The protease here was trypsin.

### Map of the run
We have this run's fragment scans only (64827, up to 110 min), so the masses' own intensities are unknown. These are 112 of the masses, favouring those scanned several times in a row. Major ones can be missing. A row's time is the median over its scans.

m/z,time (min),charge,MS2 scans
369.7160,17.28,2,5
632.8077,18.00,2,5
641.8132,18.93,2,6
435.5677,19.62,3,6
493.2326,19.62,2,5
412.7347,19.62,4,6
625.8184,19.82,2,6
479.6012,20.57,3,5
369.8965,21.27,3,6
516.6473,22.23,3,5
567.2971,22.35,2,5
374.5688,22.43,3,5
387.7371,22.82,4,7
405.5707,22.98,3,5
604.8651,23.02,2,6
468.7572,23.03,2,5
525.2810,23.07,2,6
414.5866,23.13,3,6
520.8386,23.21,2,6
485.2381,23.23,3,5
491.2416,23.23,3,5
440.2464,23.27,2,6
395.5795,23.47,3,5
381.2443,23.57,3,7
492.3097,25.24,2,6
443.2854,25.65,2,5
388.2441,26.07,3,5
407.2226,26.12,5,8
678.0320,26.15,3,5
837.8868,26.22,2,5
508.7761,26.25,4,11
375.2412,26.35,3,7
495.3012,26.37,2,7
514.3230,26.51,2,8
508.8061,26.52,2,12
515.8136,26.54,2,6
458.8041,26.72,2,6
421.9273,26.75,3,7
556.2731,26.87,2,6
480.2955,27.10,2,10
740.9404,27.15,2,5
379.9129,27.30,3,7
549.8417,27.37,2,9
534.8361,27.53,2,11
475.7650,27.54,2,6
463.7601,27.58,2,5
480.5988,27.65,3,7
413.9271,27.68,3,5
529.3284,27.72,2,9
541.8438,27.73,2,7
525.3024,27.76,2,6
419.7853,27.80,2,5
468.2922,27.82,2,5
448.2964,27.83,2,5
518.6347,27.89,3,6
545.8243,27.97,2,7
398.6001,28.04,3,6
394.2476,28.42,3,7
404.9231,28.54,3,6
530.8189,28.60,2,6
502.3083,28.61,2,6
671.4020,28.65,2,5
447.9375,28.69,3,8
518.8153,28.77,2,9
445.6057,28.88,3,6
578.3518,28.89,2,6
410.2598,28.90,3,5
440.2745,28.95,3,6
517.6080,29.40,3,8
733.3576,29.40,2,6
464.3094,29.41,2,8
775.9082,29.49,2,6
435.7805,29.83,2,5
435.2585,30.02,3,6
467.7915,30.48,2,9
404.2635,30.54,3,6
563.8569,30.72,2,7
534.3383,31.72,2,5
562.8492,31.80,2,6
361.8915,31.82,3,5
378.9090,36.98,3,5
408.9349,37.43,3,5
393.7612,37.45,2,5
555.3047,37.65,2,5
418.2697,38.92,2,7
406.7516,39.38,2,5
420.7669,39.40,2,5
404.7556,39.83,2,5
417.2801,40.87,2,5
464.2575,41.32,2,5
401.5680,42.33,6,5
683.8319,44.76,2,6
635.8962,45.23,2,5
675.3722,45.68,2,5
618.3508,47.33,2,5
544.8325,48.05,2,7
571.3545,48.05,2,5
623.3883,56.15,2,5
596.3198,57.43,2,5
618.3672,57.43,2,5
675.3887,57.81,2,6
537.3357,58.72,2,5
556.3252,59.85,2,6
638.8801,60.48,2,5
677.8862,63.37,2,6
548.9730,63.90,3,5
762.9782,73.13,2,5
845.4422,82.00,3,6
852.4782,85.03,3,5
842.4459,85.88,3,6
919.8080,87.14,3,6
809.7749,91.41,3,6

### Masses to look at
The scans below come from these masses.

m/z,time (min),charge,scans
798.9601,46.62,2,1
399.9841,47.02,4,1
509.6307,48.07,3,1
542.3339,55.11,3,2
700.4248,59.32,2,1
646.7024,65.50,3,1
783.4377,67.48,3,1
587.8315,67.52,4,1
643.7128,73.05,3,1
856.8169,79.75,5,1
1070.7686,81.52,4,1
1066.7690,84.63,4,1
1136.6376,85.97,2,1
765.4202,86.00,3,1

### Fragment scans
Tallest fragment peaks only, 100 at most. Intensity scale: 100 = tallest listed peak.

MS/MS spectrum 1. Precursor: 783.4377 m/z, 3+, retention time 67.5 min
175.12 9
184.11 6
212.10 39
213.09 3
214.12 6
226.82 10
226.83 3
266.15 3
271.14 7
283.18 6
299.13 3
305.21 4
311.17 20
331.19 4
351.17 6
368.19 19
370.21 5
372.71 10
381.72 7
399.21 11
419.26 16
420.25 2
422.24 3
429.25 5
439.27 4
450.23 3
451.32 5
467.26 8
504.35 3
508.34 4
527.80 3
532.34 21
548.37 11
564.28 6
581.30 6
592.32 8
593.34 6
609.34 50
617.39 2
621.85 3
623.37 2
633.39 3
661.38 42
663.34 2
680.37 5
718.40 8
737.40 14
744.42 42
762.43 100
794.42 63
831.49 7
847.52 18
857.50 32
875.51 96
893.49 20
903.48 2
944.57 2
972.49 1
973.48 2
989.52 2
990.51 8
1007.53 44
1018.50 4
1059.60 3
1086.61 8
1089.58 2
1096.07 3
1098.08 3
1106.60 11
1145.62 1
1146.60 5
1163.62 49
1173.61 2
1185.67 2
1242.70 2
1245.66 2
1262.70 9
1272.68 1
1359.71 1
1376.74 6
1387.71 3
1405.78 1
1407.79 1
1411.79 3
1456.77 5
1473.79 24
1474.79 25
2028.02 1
Rank 1: (tmtpro)-NLETIPNVGVNVGQPISHR, probability 99%
Marked peaks: 762.43 [b4], 875.51 [b5], 794.42 [y7], 609.34 [y5], 1163.62 [y11], 1007.53 [y9], 744.42 [b4-H2O], 661.38 [b3], 212.10 [PN internal], 857.50 [b5-H2O], 1474.79 [y14 13C], 1473.79 [y14], 532.34 [b2], 893.49 [y8], 311.17 [PNV internal], 368.19 [PNVG internal], 847.52 [a5], 419.26 [b1], 737.40 [y6], 399.21 [y3], 1106.60 [y10], 175.12 [y1], 1262.70 [y12], 467.26 [PNVGV internal], 592.32 [y5-NH3], 990.51 [y9-NH3], 1086.61 [b7], 271.14 [NVG internal], 581.30 [PNVGVN internal], 1376.74 [y13], 184.11 [PN-CO internal], 214.12 [NV internal], 370.21 [NVGV internal], 1456.77 [y14-NH3], 1146.60 [y11-NH3], 305.21 [tag ion], 504.35 [a2], 633.39 [a3], 1242.70 [b9], 1089.58 [y10-NH3], 1185.67 [b8], 1245.66 [y12-NH3], 989.52 [y9-H2O], 1145.62 [y11-H2O], 1359.71 [y13-NH3]

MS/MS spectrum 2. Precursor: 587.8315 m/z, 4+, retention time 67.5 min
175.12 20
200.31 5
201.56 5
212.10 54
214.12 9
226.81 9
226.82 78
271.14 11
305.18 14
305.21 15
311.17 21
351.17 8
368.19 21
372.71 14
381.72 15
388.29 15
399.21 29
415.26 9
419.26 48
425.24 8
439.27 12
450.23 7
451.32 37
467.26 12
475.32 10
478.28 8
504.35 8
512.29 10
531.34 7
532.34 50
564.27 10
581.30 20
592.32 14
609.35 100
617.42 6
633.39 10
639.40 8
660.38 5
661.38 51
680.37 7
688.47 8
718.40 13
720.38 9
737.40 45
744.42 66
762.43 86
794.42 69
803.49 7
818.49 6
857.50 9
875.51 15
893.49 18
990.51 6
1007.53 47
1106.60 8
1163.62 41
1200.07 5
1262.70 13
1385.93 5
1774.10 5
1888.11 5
Same neutral mass as scan 1, at another charge and at about the same time. Shared peaks include that scan's y3, y5, y6, y7, y8, y9, y10 and y11.
Rank 1: (tmtpro)-NLETIPNVGVNVGQPISHR, probability 99%
Marked peaks: 609.35 [y5], 762.43 [b4], 794.42 [y7], 744.42 [b4-H2O], 212.10 [PN internal], 661.38 [b3], 532.34 [b2], 419.26 [b1], 1007.53 [y9], 737.40 [y6], 1163.62 [y11], 399.21 [y3], 311.17 [PNV internal], 368.19 [PNVG internal], 581.30 [PNVGVN internal], 175.12 [y1], 893.49 [y8], 875.51 [b5], 305.21 [tag ion], 592.32 [y5-NH3], 305.18 [y5++], 467.26 [PNVGV internal], 271.14 [NVG internal], 633.39 [a3], 512.29 [y4], 214.12 [NV internal], 720.38 [y6-NH3], 857.50 [b5-H2O], 1106.60 [y10], 504.35 [a2], 990.51 [y9-NH3]

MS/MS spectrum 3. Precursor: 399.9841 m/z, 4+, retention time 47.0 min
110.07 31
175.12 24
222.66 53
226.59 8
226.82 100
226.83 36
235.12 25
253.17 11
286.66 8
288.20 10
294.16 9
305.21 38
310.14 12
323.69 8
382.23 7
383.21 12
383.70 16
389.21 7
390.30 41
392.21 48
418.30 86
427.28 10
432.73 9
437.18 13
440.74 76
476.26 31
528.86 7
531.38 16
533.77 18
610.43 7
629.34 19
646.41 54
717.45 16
Rank 1: (tmtpro)-ILDAPHSDLRR, probability 99%
Marked peaks: 418.30 [b1], 440.74 [y7++], 646.41 [b3], 222.66 [y3++], 392.21 [y6++], 390.30 [a1], 305.21 [tag ion], 476.26 [y8++], 110.07 [imm(H)], 235.12 [PH internal], 175.12 [y1], 629.34 [y5-NH3], 533.77 [y9++], 717.45 [b4], 383.70 [y6-NH3++], 531.38 [b2], 437.18 [PHSD internal], 383.21 [y6-H2O++], 427.28 [y3-NH3], 294.16 [y7+++], 323.69 [y5++]

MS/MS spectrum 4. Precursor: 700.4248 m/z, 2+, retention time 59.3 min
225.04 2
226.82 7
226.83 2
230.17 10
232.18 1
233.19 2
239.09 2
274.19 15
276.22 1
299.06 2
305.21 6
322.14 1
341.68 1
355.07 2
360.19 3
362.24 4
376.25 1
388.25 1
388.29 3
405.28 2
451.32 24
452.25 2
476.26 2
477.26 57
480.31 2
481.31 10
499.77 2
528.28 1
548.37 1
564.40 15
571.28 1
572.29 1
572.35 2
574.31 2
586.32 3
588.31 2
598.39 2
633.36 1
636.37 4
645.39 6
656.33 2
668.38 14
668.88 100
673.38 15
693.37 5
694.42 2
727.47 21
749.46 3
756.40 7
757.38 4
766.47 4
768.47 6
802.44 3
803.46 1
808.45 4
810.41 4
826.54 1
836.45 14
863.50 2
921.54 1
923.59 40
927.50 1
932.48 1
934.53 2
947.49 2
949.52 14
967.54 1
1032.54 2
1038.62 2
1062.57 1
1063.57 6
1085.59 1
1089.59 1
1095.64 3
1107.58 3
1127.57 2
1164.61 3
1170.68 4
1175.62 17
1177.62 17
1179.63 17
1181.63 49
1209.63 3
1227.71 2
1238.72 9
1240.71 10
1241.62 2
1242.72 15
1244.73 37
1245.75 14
Rank 1: (tmtpro)-GDPVYLK(tmtpro), probability 99%
Marked peaks: 477.26 [b2], 923.59 [y5], 451.32 [y1], 727.47 [y3], 673.38 [b4], 564.40 [y2], 836.45 [b5], 949.52 [b6], 645.39 [a4], 305.21 [tag ion], 362.24 [b1], 808.45 [a5], 360.19 [PVY internal], 1038.62 [y6], 574.31 [b3], 826.54 [y4], 921.54 [a6]
Likely co-fragmented peptide: (tmtpro)-M(ox)FTINAEVR/2 at m/z 700.88, with 274.19 [y2], 588.31 [y5], 802.44 [y7], 927.50 [b5], 1127.57 [b7]

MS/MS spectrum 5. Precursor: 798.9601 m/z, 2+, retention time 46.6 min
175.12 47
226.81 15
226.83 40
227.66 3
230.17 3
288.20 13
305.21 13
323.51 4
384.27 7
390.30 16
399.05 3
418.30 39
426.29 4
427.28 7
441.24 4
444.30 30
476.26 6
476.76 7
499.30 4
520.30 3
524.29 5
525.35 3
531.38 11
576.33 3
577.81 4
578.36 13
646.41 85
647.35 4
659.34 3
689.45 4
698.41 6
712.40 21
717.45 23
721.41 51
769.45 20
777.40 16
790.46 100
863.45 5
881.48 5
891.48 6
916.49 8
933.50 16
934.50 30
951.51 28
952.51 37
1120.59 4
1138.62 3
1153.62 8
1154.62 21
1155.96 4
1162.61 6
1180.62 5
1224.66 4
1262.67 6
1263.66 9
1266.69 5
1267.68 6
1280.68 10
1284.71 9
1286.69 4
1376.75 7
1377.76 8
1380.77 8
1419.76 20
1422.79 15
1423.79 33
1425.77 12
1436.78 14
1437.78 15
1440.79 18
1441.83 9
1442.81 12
The same neutral mass as scan 3, in a different charge state and at about the same time. Recurring here: scan 3's b1, b2, b3, b4, y1 and y8++.
Rank 1: (tmtpro)-ILDAPHSDLRR, probability 99%
Marked peaks: 646.41 [b3], 175.12 [y1], 418.30 [b1], 444.30 [y3], 951.51 [y8], 717.45 [b4], 390.30 [a1], 933.50 [y8-H2O], 305.21 [tag ion], 531.38 [b2], 1153.62 [b8], 427.28 [y3-NH3], 476.26 [y8++], 863.45 [y7-NH3], 426.29 [y3-H2O], 689.45 [a4]

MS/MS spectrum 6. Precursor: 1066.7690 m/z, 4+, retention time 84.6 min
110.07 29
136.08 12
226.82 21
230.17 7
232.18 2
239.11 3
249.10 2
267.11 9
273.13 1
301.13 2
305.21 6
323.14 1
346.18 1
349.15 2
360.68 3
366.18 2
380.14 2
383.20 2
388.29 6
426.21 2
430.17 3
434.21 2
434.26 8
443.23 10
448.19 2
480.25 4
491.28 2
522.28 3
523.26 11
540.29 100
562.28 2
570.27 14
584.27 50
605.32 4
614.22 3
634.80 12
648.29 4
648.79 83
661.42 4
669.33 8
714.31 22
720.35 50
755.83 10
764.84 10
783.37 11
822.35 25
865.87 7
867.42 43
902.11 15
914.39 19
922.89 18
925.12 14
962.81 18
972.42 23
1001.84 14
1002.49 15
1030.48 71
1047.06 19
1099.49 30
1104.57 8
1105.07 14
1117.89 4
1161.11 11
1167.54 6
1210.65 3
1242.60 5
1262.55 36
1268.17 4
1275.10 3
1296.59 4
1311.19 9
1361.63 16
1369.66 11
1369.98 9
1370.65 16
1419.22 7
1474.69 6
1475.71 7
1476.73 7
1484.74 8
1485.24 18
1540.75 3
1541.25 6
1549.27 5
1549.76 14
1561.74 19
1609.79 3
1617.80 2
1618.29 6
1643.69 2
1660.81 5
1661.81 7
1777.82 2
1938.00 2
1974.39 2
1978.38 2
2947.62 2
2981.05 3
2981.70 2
Rank 1: (tmtpro)-EGNDFYHEMTDSNVIDK(tmtpro)VSLVYGQMNEPPGNR, probability 99%
Marked peaks: 540.29 [y5], 648.79 [b8++], 1030.48 [b6], 720.35 [b4], 584.27 [b7++], 867.42 [b5], 1262.55 [y11], 1099.49 [y10], 110.07 [imm(H)], 822.35 [b11++], 972.42 [b14++], 714.31 [b9++], 1561.74 [y14], 1047.06 [y16++], 922.89 [b13++], 1485.24 [y24++ 13C], 1361.63 [y12], 1002.49 [a6], 1105.07 [y17++ 13C], 1549.76 [y25++ 13C], 136.08 [imm(Y)], 1161.11 [y18++], 783.37 [y7], 523.26 [y5-NH3], 443.23 [y4], 755.83 [b10-H2O++], 764.84 [b10++], 1311.19 [y21++], 267.11 [HE internal], 1104.57 [y17++], 669.33 [y6], 434.26 [b1], 1484.74 [y24++], 1476.73 [y13 13C2], 1475.71 [y13 13C], 1419.22 [y23++], 865.87 [b12++], 1661.81 [y15 13C], 1541.25 [y25-NH3++ 13C], 1167.54 [b7], 1474.69 [y13], 305.21 [tag ion], 1618.29 [y26++ 13C], 1660.81 [y15], 1549.27 [y25++], 1296.59 [b8], 661.42 [IDK(tmtpro) internal], 605.32 [b3], 1210.65 [y19++], 430.17 [YHE internal], 239.11 [HE-CO internal], 1540.75 [y25-NH3++], 491.28 [b2], 301.13 [YH internal], 1643.69 [b11], 349.15 [YGQ internal], 448.19 [FYH internal], 1617.80 [y26++], 249.10 [HE-H2O internal], 426.21 [y4-NH3], 366.18 [PPGN internal], 346.18 [y3], 273.13 [YH-CO internal]

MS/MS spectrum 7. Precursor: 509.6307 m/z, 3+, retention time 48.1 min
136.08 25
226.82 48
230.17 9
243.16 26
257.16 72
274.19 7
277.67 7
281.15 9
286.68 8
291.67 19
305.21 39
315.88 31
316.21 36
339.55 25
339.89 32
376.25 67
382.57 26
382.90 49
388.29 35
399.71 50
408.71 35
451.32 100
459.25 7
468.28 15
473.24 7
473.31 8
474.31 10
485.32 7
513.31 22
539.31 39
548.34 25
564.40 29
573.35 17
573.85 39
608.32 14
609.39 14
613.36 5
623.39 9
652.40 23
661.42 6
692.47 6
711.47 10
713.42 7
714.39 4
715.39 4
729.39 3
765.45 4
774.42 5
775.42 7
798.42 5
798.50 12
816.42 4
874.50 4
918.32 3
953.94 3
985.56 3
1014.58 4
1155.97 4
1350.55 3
Rank 1: (tmtpro)-AHSESFIK(tmtpro), probability 99%
Marked peaks: 451.32 [y1], 257.16 [b2++], 376.25 [b1], 399.71 [b5-H2O++], 305.21 [tag ion], 408.71 [b5++], 564.40 [y2], 513.31 [b2], 291.67 [b3-H2O++], 798.50 [y4], 711.47 [y3], 485.32 [a2], 473.24 [b6-H2O++], 1014.58 [y6], 816.42 [b5], 729.39 [b4]

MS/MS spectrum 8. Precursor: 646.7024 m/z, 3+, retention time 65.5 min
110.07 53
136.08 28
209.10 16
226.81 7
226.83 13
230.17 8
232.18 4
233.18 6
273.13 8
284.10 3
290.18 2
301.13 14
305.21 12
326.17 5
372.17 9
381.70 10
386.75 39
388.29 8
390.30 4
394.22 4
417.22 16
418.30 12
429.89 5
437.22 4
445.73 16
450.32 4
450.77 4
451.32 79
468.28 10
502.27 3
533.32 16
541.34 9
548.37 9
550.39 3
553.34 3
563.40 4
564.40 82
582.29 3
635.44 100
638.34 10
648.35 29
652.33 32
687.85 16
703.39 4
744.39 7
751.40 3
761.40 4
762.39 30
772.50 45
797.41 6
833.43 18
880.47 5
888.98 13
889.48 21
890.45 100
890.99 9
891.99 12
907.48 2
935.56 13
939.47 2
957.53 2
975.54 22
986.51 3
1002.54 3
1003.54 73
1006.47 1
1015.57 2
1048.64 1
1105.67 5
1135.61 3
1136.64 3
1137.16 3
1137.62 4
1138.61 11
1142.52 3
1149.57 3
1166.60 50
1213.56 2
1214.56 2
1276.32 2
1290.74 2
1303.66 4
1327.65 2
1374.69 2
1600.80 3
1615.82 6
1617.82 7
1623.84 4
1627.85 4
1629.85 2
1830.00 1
Rank 1: (tmtpro)-LDDNAGLYHALK(tmtpro), probability 99%
Marked peaks: 890.45 [b6], 635.44 [y3], 564.40 [y2], 451.32 [y1], 1003.54 [b7], 110.07 [imm(H)], 1166.60 [b8], 772.50 [y4], 386.75 [y4++], 652.33 [b9++], 762.39 [b4], 648.35 [b3], 136.08 [imm(Y)], 975.54 [a7], 833.43 [b5], 687.85 [b10++], 209.10 [HA internal], 533.32 [b2], 301.13 [YH internal], 935.56 [y5], 305.21 [tag ion], 418.30 [b1], 1138.61 [a8], 468.28 [y5++], 372.17 [YHA internal], 273.13 [YH-CO internal], 744.39 [b11++], 1105.67 [y7], 390.30 [a1], 703.39 [y10++], 1303.66 [b9], 986.51 [b7-NH3], 553.34 [y7++], 1149.57 [b8-NH3], 1290.74 [y9], 1374.69 [b10], 1048.64 [y6]

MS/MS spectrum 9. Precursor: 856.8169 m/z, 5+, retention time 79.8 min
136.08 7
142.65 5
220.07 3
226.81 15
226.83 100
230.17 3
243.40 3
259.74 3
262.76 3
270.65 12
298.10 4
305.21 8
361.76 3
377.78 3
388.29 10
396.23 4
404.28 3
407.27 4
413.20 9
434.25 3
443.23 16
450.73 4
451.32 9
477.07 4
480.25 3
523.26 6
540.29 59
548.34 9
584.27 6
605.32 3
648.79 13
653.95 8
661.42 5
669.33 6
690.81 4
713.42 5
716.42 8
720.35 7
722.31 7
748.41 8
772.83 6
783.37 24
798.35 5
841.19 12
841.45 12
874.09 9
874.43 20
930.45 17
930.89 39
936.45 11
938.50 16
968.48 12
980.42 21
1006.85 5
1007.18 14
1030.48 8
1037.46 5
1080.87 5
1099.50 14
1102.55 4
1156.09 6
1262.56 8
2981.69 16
Relative to scan 6, the neutral mass is about 16.00 Da heavier. Recurring here: scan 6's b7++, b8++, y4, y5, y6, y7, y10 and y11. Shifted by that mass, divided by the ion's charge: scan 6's b9++ to 722.31, b10++ to 772.83, b13++ to 930.89, b14++ to 980.42.
Rank 1: (tmtpro)-EGNDFYHEM(ox)TDSNVIDK(tmtpro)VSLVYGQMNEPPGNR, probability 99%
Marked peaks: 540.29 [y5], 930.89 [b13++], 783.37 [y7], 980.42 [b14++], 874.43 [b17+++ 13C], 443.23 [y4], 1099.50 [y10], 648.79 [b8++], 270.65 [y5++], 548.34 [DK(tmtpro) internal], 874.09 [b17+++], 305.21 [tag ion], 1262.56 [y11], 1030.48 [b6], 720.35 [b4], 136.08 [imm(Y)], 722.31 [b9++], 669.33 [y6], 584.27 [b7++], 772.83 [b10++], 523.26 [y5-NH3], 661.42 [IDK(tmtpro) internal], 434.25 [b1], 605.32 [b3]

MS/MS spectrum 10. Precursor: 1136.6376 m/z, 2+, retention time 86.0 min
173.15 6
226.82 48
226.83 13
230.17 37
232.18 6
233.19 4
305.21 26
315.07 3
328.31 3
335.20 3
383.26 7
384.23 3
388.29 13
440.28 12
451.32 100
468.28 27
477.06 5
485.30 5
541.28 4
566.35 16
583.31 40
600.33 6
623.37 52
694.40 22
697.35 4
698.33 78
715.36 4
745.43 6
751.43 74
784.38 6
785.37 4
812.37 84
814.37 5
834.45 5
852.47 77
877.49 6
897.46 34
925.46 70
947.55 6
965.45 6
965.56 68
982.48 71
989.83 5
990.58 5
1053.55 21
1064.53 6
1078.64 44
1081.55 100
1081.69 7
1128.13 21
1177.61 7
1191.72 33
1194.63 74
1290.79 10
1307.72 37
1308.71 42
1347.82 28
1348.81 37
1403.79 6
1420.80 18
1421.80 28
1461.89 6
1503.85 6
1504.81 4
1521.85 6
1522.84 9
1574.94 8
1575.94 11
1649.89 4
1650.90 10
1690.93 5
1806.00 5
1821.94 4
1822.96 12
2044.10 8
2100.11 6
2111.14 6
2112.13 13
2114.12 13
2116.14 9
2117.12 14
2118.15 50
Rank 1: (tmtpro)-YDDNIGVIILTGAGDK(tmtpro), probability 99%
Marked peaks: 1081.55 [b7], 451.32 [y1], 812.37 [b4], 698.33 [b3], 852.47 [y6], 1194.63 [b8], 751.43 [y5], 982.48 [b6], 925.46 [b5], 965.56 [y7], 623.37 [y3], 1078.64 [y8], 1308.71 [b9 13C], 583.31 [b2], 1348.81 [y11 13C], 1307.72 [b9], 897.46 [a5], 1191.72 [y9], 1421.80 [b10 13C], 1347.82 [y11], 468.28 [b1], 305.21 [tag ion], 694.40 [y4], 1053.55 [a7], 1128.13 [precursor-NH3++], 1420.80 [b10], 566.35 [y2], 440.28 [a1], 1575.94 [y13 13C], 1290.79 [y10], 1522.84 [b11 13C], 1574.94 [y13], 1177.61 [b8-NH3], 383.26 [IGVI internal], 1064.53 [b7-NH3], 965.45 [b6-NH3], 1521.85 [b11], 784.38 [a4], 947.55 [y7-H2O], 1504.81 [b11-NH3], 1649.89 [b13], 384.23 [NIGV internal]

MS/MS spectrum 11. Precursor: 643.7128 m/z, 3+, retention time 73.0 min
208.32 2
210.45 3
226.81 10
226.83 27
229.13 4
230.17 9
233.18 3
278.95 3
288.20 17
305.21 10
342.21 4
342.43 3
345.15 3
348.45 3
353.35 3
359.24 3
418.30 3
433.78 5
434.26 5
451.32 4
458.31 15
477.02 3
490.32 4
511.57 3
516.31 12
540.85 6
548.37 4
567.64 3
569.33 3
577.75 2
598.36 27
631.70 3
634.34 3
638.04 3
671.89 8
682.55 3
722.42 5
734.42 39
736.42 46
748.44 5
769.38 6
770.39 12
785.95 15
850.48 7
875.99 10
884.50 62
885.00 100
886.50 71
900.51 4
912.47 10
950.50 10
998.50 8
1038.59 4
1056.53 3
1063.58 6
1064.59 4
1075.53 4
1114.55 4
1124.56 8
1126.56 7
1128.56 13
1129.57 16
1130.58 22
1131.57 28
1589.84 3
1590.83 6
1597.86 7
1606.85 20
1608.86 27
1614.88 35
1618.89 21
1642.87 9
Rank 1: (tmtpro)-EK(tmtpro)LTDFEVLAR, probability 99%
Marked peaks: 736.42 [b7++], 734.42 [y6], 598.36 [b5++], 458.31 [y4], 785.95 [b8++], 305.21 [tag ion], 950.50 [y8], 671.89 [b6++], 1063.58 [y9], 540.85 [b4++], 748.44 [y10++], 433.78 [b2++], 434.26 [b1], 490.32 [b3++], 229.13 [y2-NH3], 342.21 [y3-NH3], 638.04 [precursor-NH3+++], 359.24 [y3]

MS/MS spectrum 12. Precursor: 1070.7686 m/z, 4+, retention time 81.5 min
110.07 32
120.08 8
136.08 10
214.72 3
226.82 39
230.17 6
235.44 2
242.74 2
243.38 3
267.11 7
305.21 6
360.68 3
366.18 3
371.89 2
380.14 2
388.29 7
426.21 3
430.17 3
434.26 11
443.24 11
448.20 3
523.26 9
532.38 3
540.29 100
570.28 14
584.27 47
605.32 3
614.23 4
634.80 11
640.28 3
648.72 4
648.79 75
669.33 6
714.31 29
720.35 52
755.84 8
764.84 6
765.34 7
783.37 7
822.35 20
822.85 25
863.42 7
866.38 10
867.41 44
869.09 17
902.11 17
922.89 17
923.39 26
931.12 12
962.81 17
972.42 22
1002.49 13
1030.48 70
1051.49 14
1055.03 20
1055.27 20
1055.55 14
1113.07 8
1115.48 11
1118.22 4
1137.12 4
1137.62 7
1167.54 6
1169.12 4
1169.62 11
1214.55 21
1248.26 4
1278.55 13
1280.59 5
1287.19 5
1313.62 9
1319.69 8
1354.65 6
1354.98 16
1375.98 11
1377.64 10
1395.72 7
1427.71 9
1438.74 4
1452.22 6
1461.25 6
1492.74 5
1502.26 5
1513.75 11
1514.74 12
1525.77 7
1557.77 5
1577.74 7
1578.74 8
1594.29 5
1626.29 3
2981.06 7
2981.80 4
Same neutral mass as scan 9, at another charge, but 2 min later. A modification may sit on another residue here, which would move the fragments between the two sites. Shared peaks include scan 9's b4, b6, b7++, b8++, y4, y5, y6 and y7.
Rank 1: (tmtpro)-EGNDFYHEMTDSNVIDK(tmtpro)VSLVYGQM(ox)NEPPGNR, probability 99%
Marked peaks: 540.29 [y5], 648.79 [b8++], 1030.48 [b6], 720.35 [b4], 584.27 [b7++], 867.41 [b5], 110.07 [imm(H)], 714.31 [b9++], 923.39 [b13++ 13C], 822.85 [b11++ 13C], 972.42 [b14++], 1214.55 [y11-CH4SO], 822.35 [b11++], 922.89 [b13++], 1051.49 [y10-CH4SO], 1278.55 [y11], 1002.49 [a6], 443.24 [y4], 1169.62 [y18++ 13C], 1115.48 [y10], 434.26 [b1], 136.08 [imm(Y)], 523.26 [y5-NH3], 1313.62 [y12-CH4SO], 755.84 [b10-H2O++], 1578.74 [y14 13C], 120.08 [imm(F)], 1577.74 [y14], 765.34 [b10++ 13C], 267.11 [HE internal], 1137.62 [y18-CH4SO++ 13C], 783.37 [y7], 1452.22 [b20++], 669.33 [y6], 1167.54 [b7], 305.21 [tag ion], 764.84 [b10++], 1492.74 [y24++], 1169.12 [y18++], 1137.12 [y18-CH4SO++], 640.28 [b8-NH3++], 448.20 [FYH internal], 430.17 [YHE internal], 605.32 [b3], 366.18 [PPGN internal], 426.21 [y4-NH3]

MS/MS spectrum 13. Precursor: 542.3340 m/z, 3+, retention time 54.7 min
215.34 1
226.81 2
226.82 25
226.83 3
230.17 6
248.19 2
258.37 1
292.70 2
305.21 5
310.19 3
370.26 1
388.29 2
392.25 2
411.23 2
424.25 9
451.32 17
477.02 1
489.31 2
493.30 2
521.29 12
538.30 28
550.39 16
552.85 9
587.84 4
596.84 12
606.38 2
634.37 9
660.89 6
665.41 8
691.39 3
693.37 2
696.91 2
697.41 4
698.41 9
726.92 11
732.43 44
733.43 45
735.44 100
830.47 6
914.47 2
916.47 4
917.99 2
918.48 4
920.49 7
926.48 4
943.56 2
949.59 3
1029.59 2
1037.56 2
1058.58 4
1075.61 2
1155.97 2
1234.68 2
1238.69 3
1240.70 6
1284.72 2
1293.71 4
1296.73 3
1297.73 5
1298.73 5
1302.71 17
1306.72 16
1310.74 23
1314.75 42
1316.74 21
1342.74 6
Rank 1: (tmtpro)-SEIGRLDVK(tmtpro), probability 99%
Marked peaks: 538.30 [b7++], 451.32 [y1], 550.39 [y2], 521.29 [b2], 552.85 [y7++], 424.25 [b5++], 634.37 [b3], 665.41 [y3], 830.47 [b5-NH3], 305.21 [tag ion], 1058.58 [b7-NH3], 587.84 [b8++], 691.39 [b4], 392.25 [b1], 943.56 [b6-NH3], 606.38 [a3], 1075.61 [b7], 493.30 [a2]

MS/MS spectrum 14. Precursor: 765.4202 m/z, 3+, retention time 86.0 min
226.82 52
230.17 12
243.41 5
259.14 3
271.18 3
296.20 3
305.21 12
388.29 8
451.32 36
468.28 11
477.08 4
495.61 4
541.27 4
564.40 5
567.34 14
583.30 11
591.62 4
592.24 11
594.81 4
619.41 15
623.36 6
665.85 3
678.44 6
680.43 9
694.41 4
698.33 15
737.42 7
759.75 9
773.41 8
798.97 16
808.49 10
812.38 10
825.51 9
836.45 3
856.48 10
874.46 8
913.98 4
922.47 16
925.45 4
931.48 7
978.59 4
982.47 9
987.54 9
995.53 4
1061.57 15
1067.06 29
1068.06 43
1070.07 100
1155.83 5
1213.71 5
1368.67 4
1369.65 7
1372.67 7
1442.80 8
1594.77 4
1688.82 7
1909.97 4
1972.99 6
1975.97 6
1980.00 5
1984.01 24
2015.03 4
Rank 1: unidentified

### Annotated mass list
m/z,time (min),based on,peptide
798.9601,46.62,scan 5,(tmtpro)-ILDAPHSDLRR
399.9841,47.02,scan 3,(tmtpro)-ILDAPHSDLRR
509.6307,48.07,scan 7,(tmtpro)-AHSESFIK(tmtpro)
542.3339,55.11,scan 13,(tmtpro)-SEIGRLDVK(tmtpro)
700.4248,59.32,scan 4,(tmtpro)-GDPVYLK(tmtpro)
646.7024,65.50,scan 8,(tmtpro)-LDDNAGLYHALK(tmtpro)
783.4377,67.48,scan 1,(tmtpro)-NLETIPNVGVNVGQPISHR
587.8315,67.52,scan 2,(tmtpro)-NLETIPNVGVNVGQPISHR
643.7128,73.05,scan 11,(tmtpro)-EK(tmtpro)LTDFEVLAR
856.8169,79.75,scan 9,(tmtpro)-EGNDFYHEM(ox)TDSNVIDK(tmtpro)VSLVYGQMNEPPGNR
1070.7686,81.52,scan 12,(tmtpro)-EGNDFYHEMTDSNVIDK(tmtpro)VSLVYGQM(ox)NEPPGNR
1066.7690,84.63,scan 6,(tmtpro)-EGNDFYHEMTDSNVIDK(tmtpro)VSLVYGQMNEPPGNR
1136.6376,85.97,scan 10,(tmtpro)-YDDNIGVIILTGAGDK(tmtpro)
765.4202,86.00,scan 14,unassigned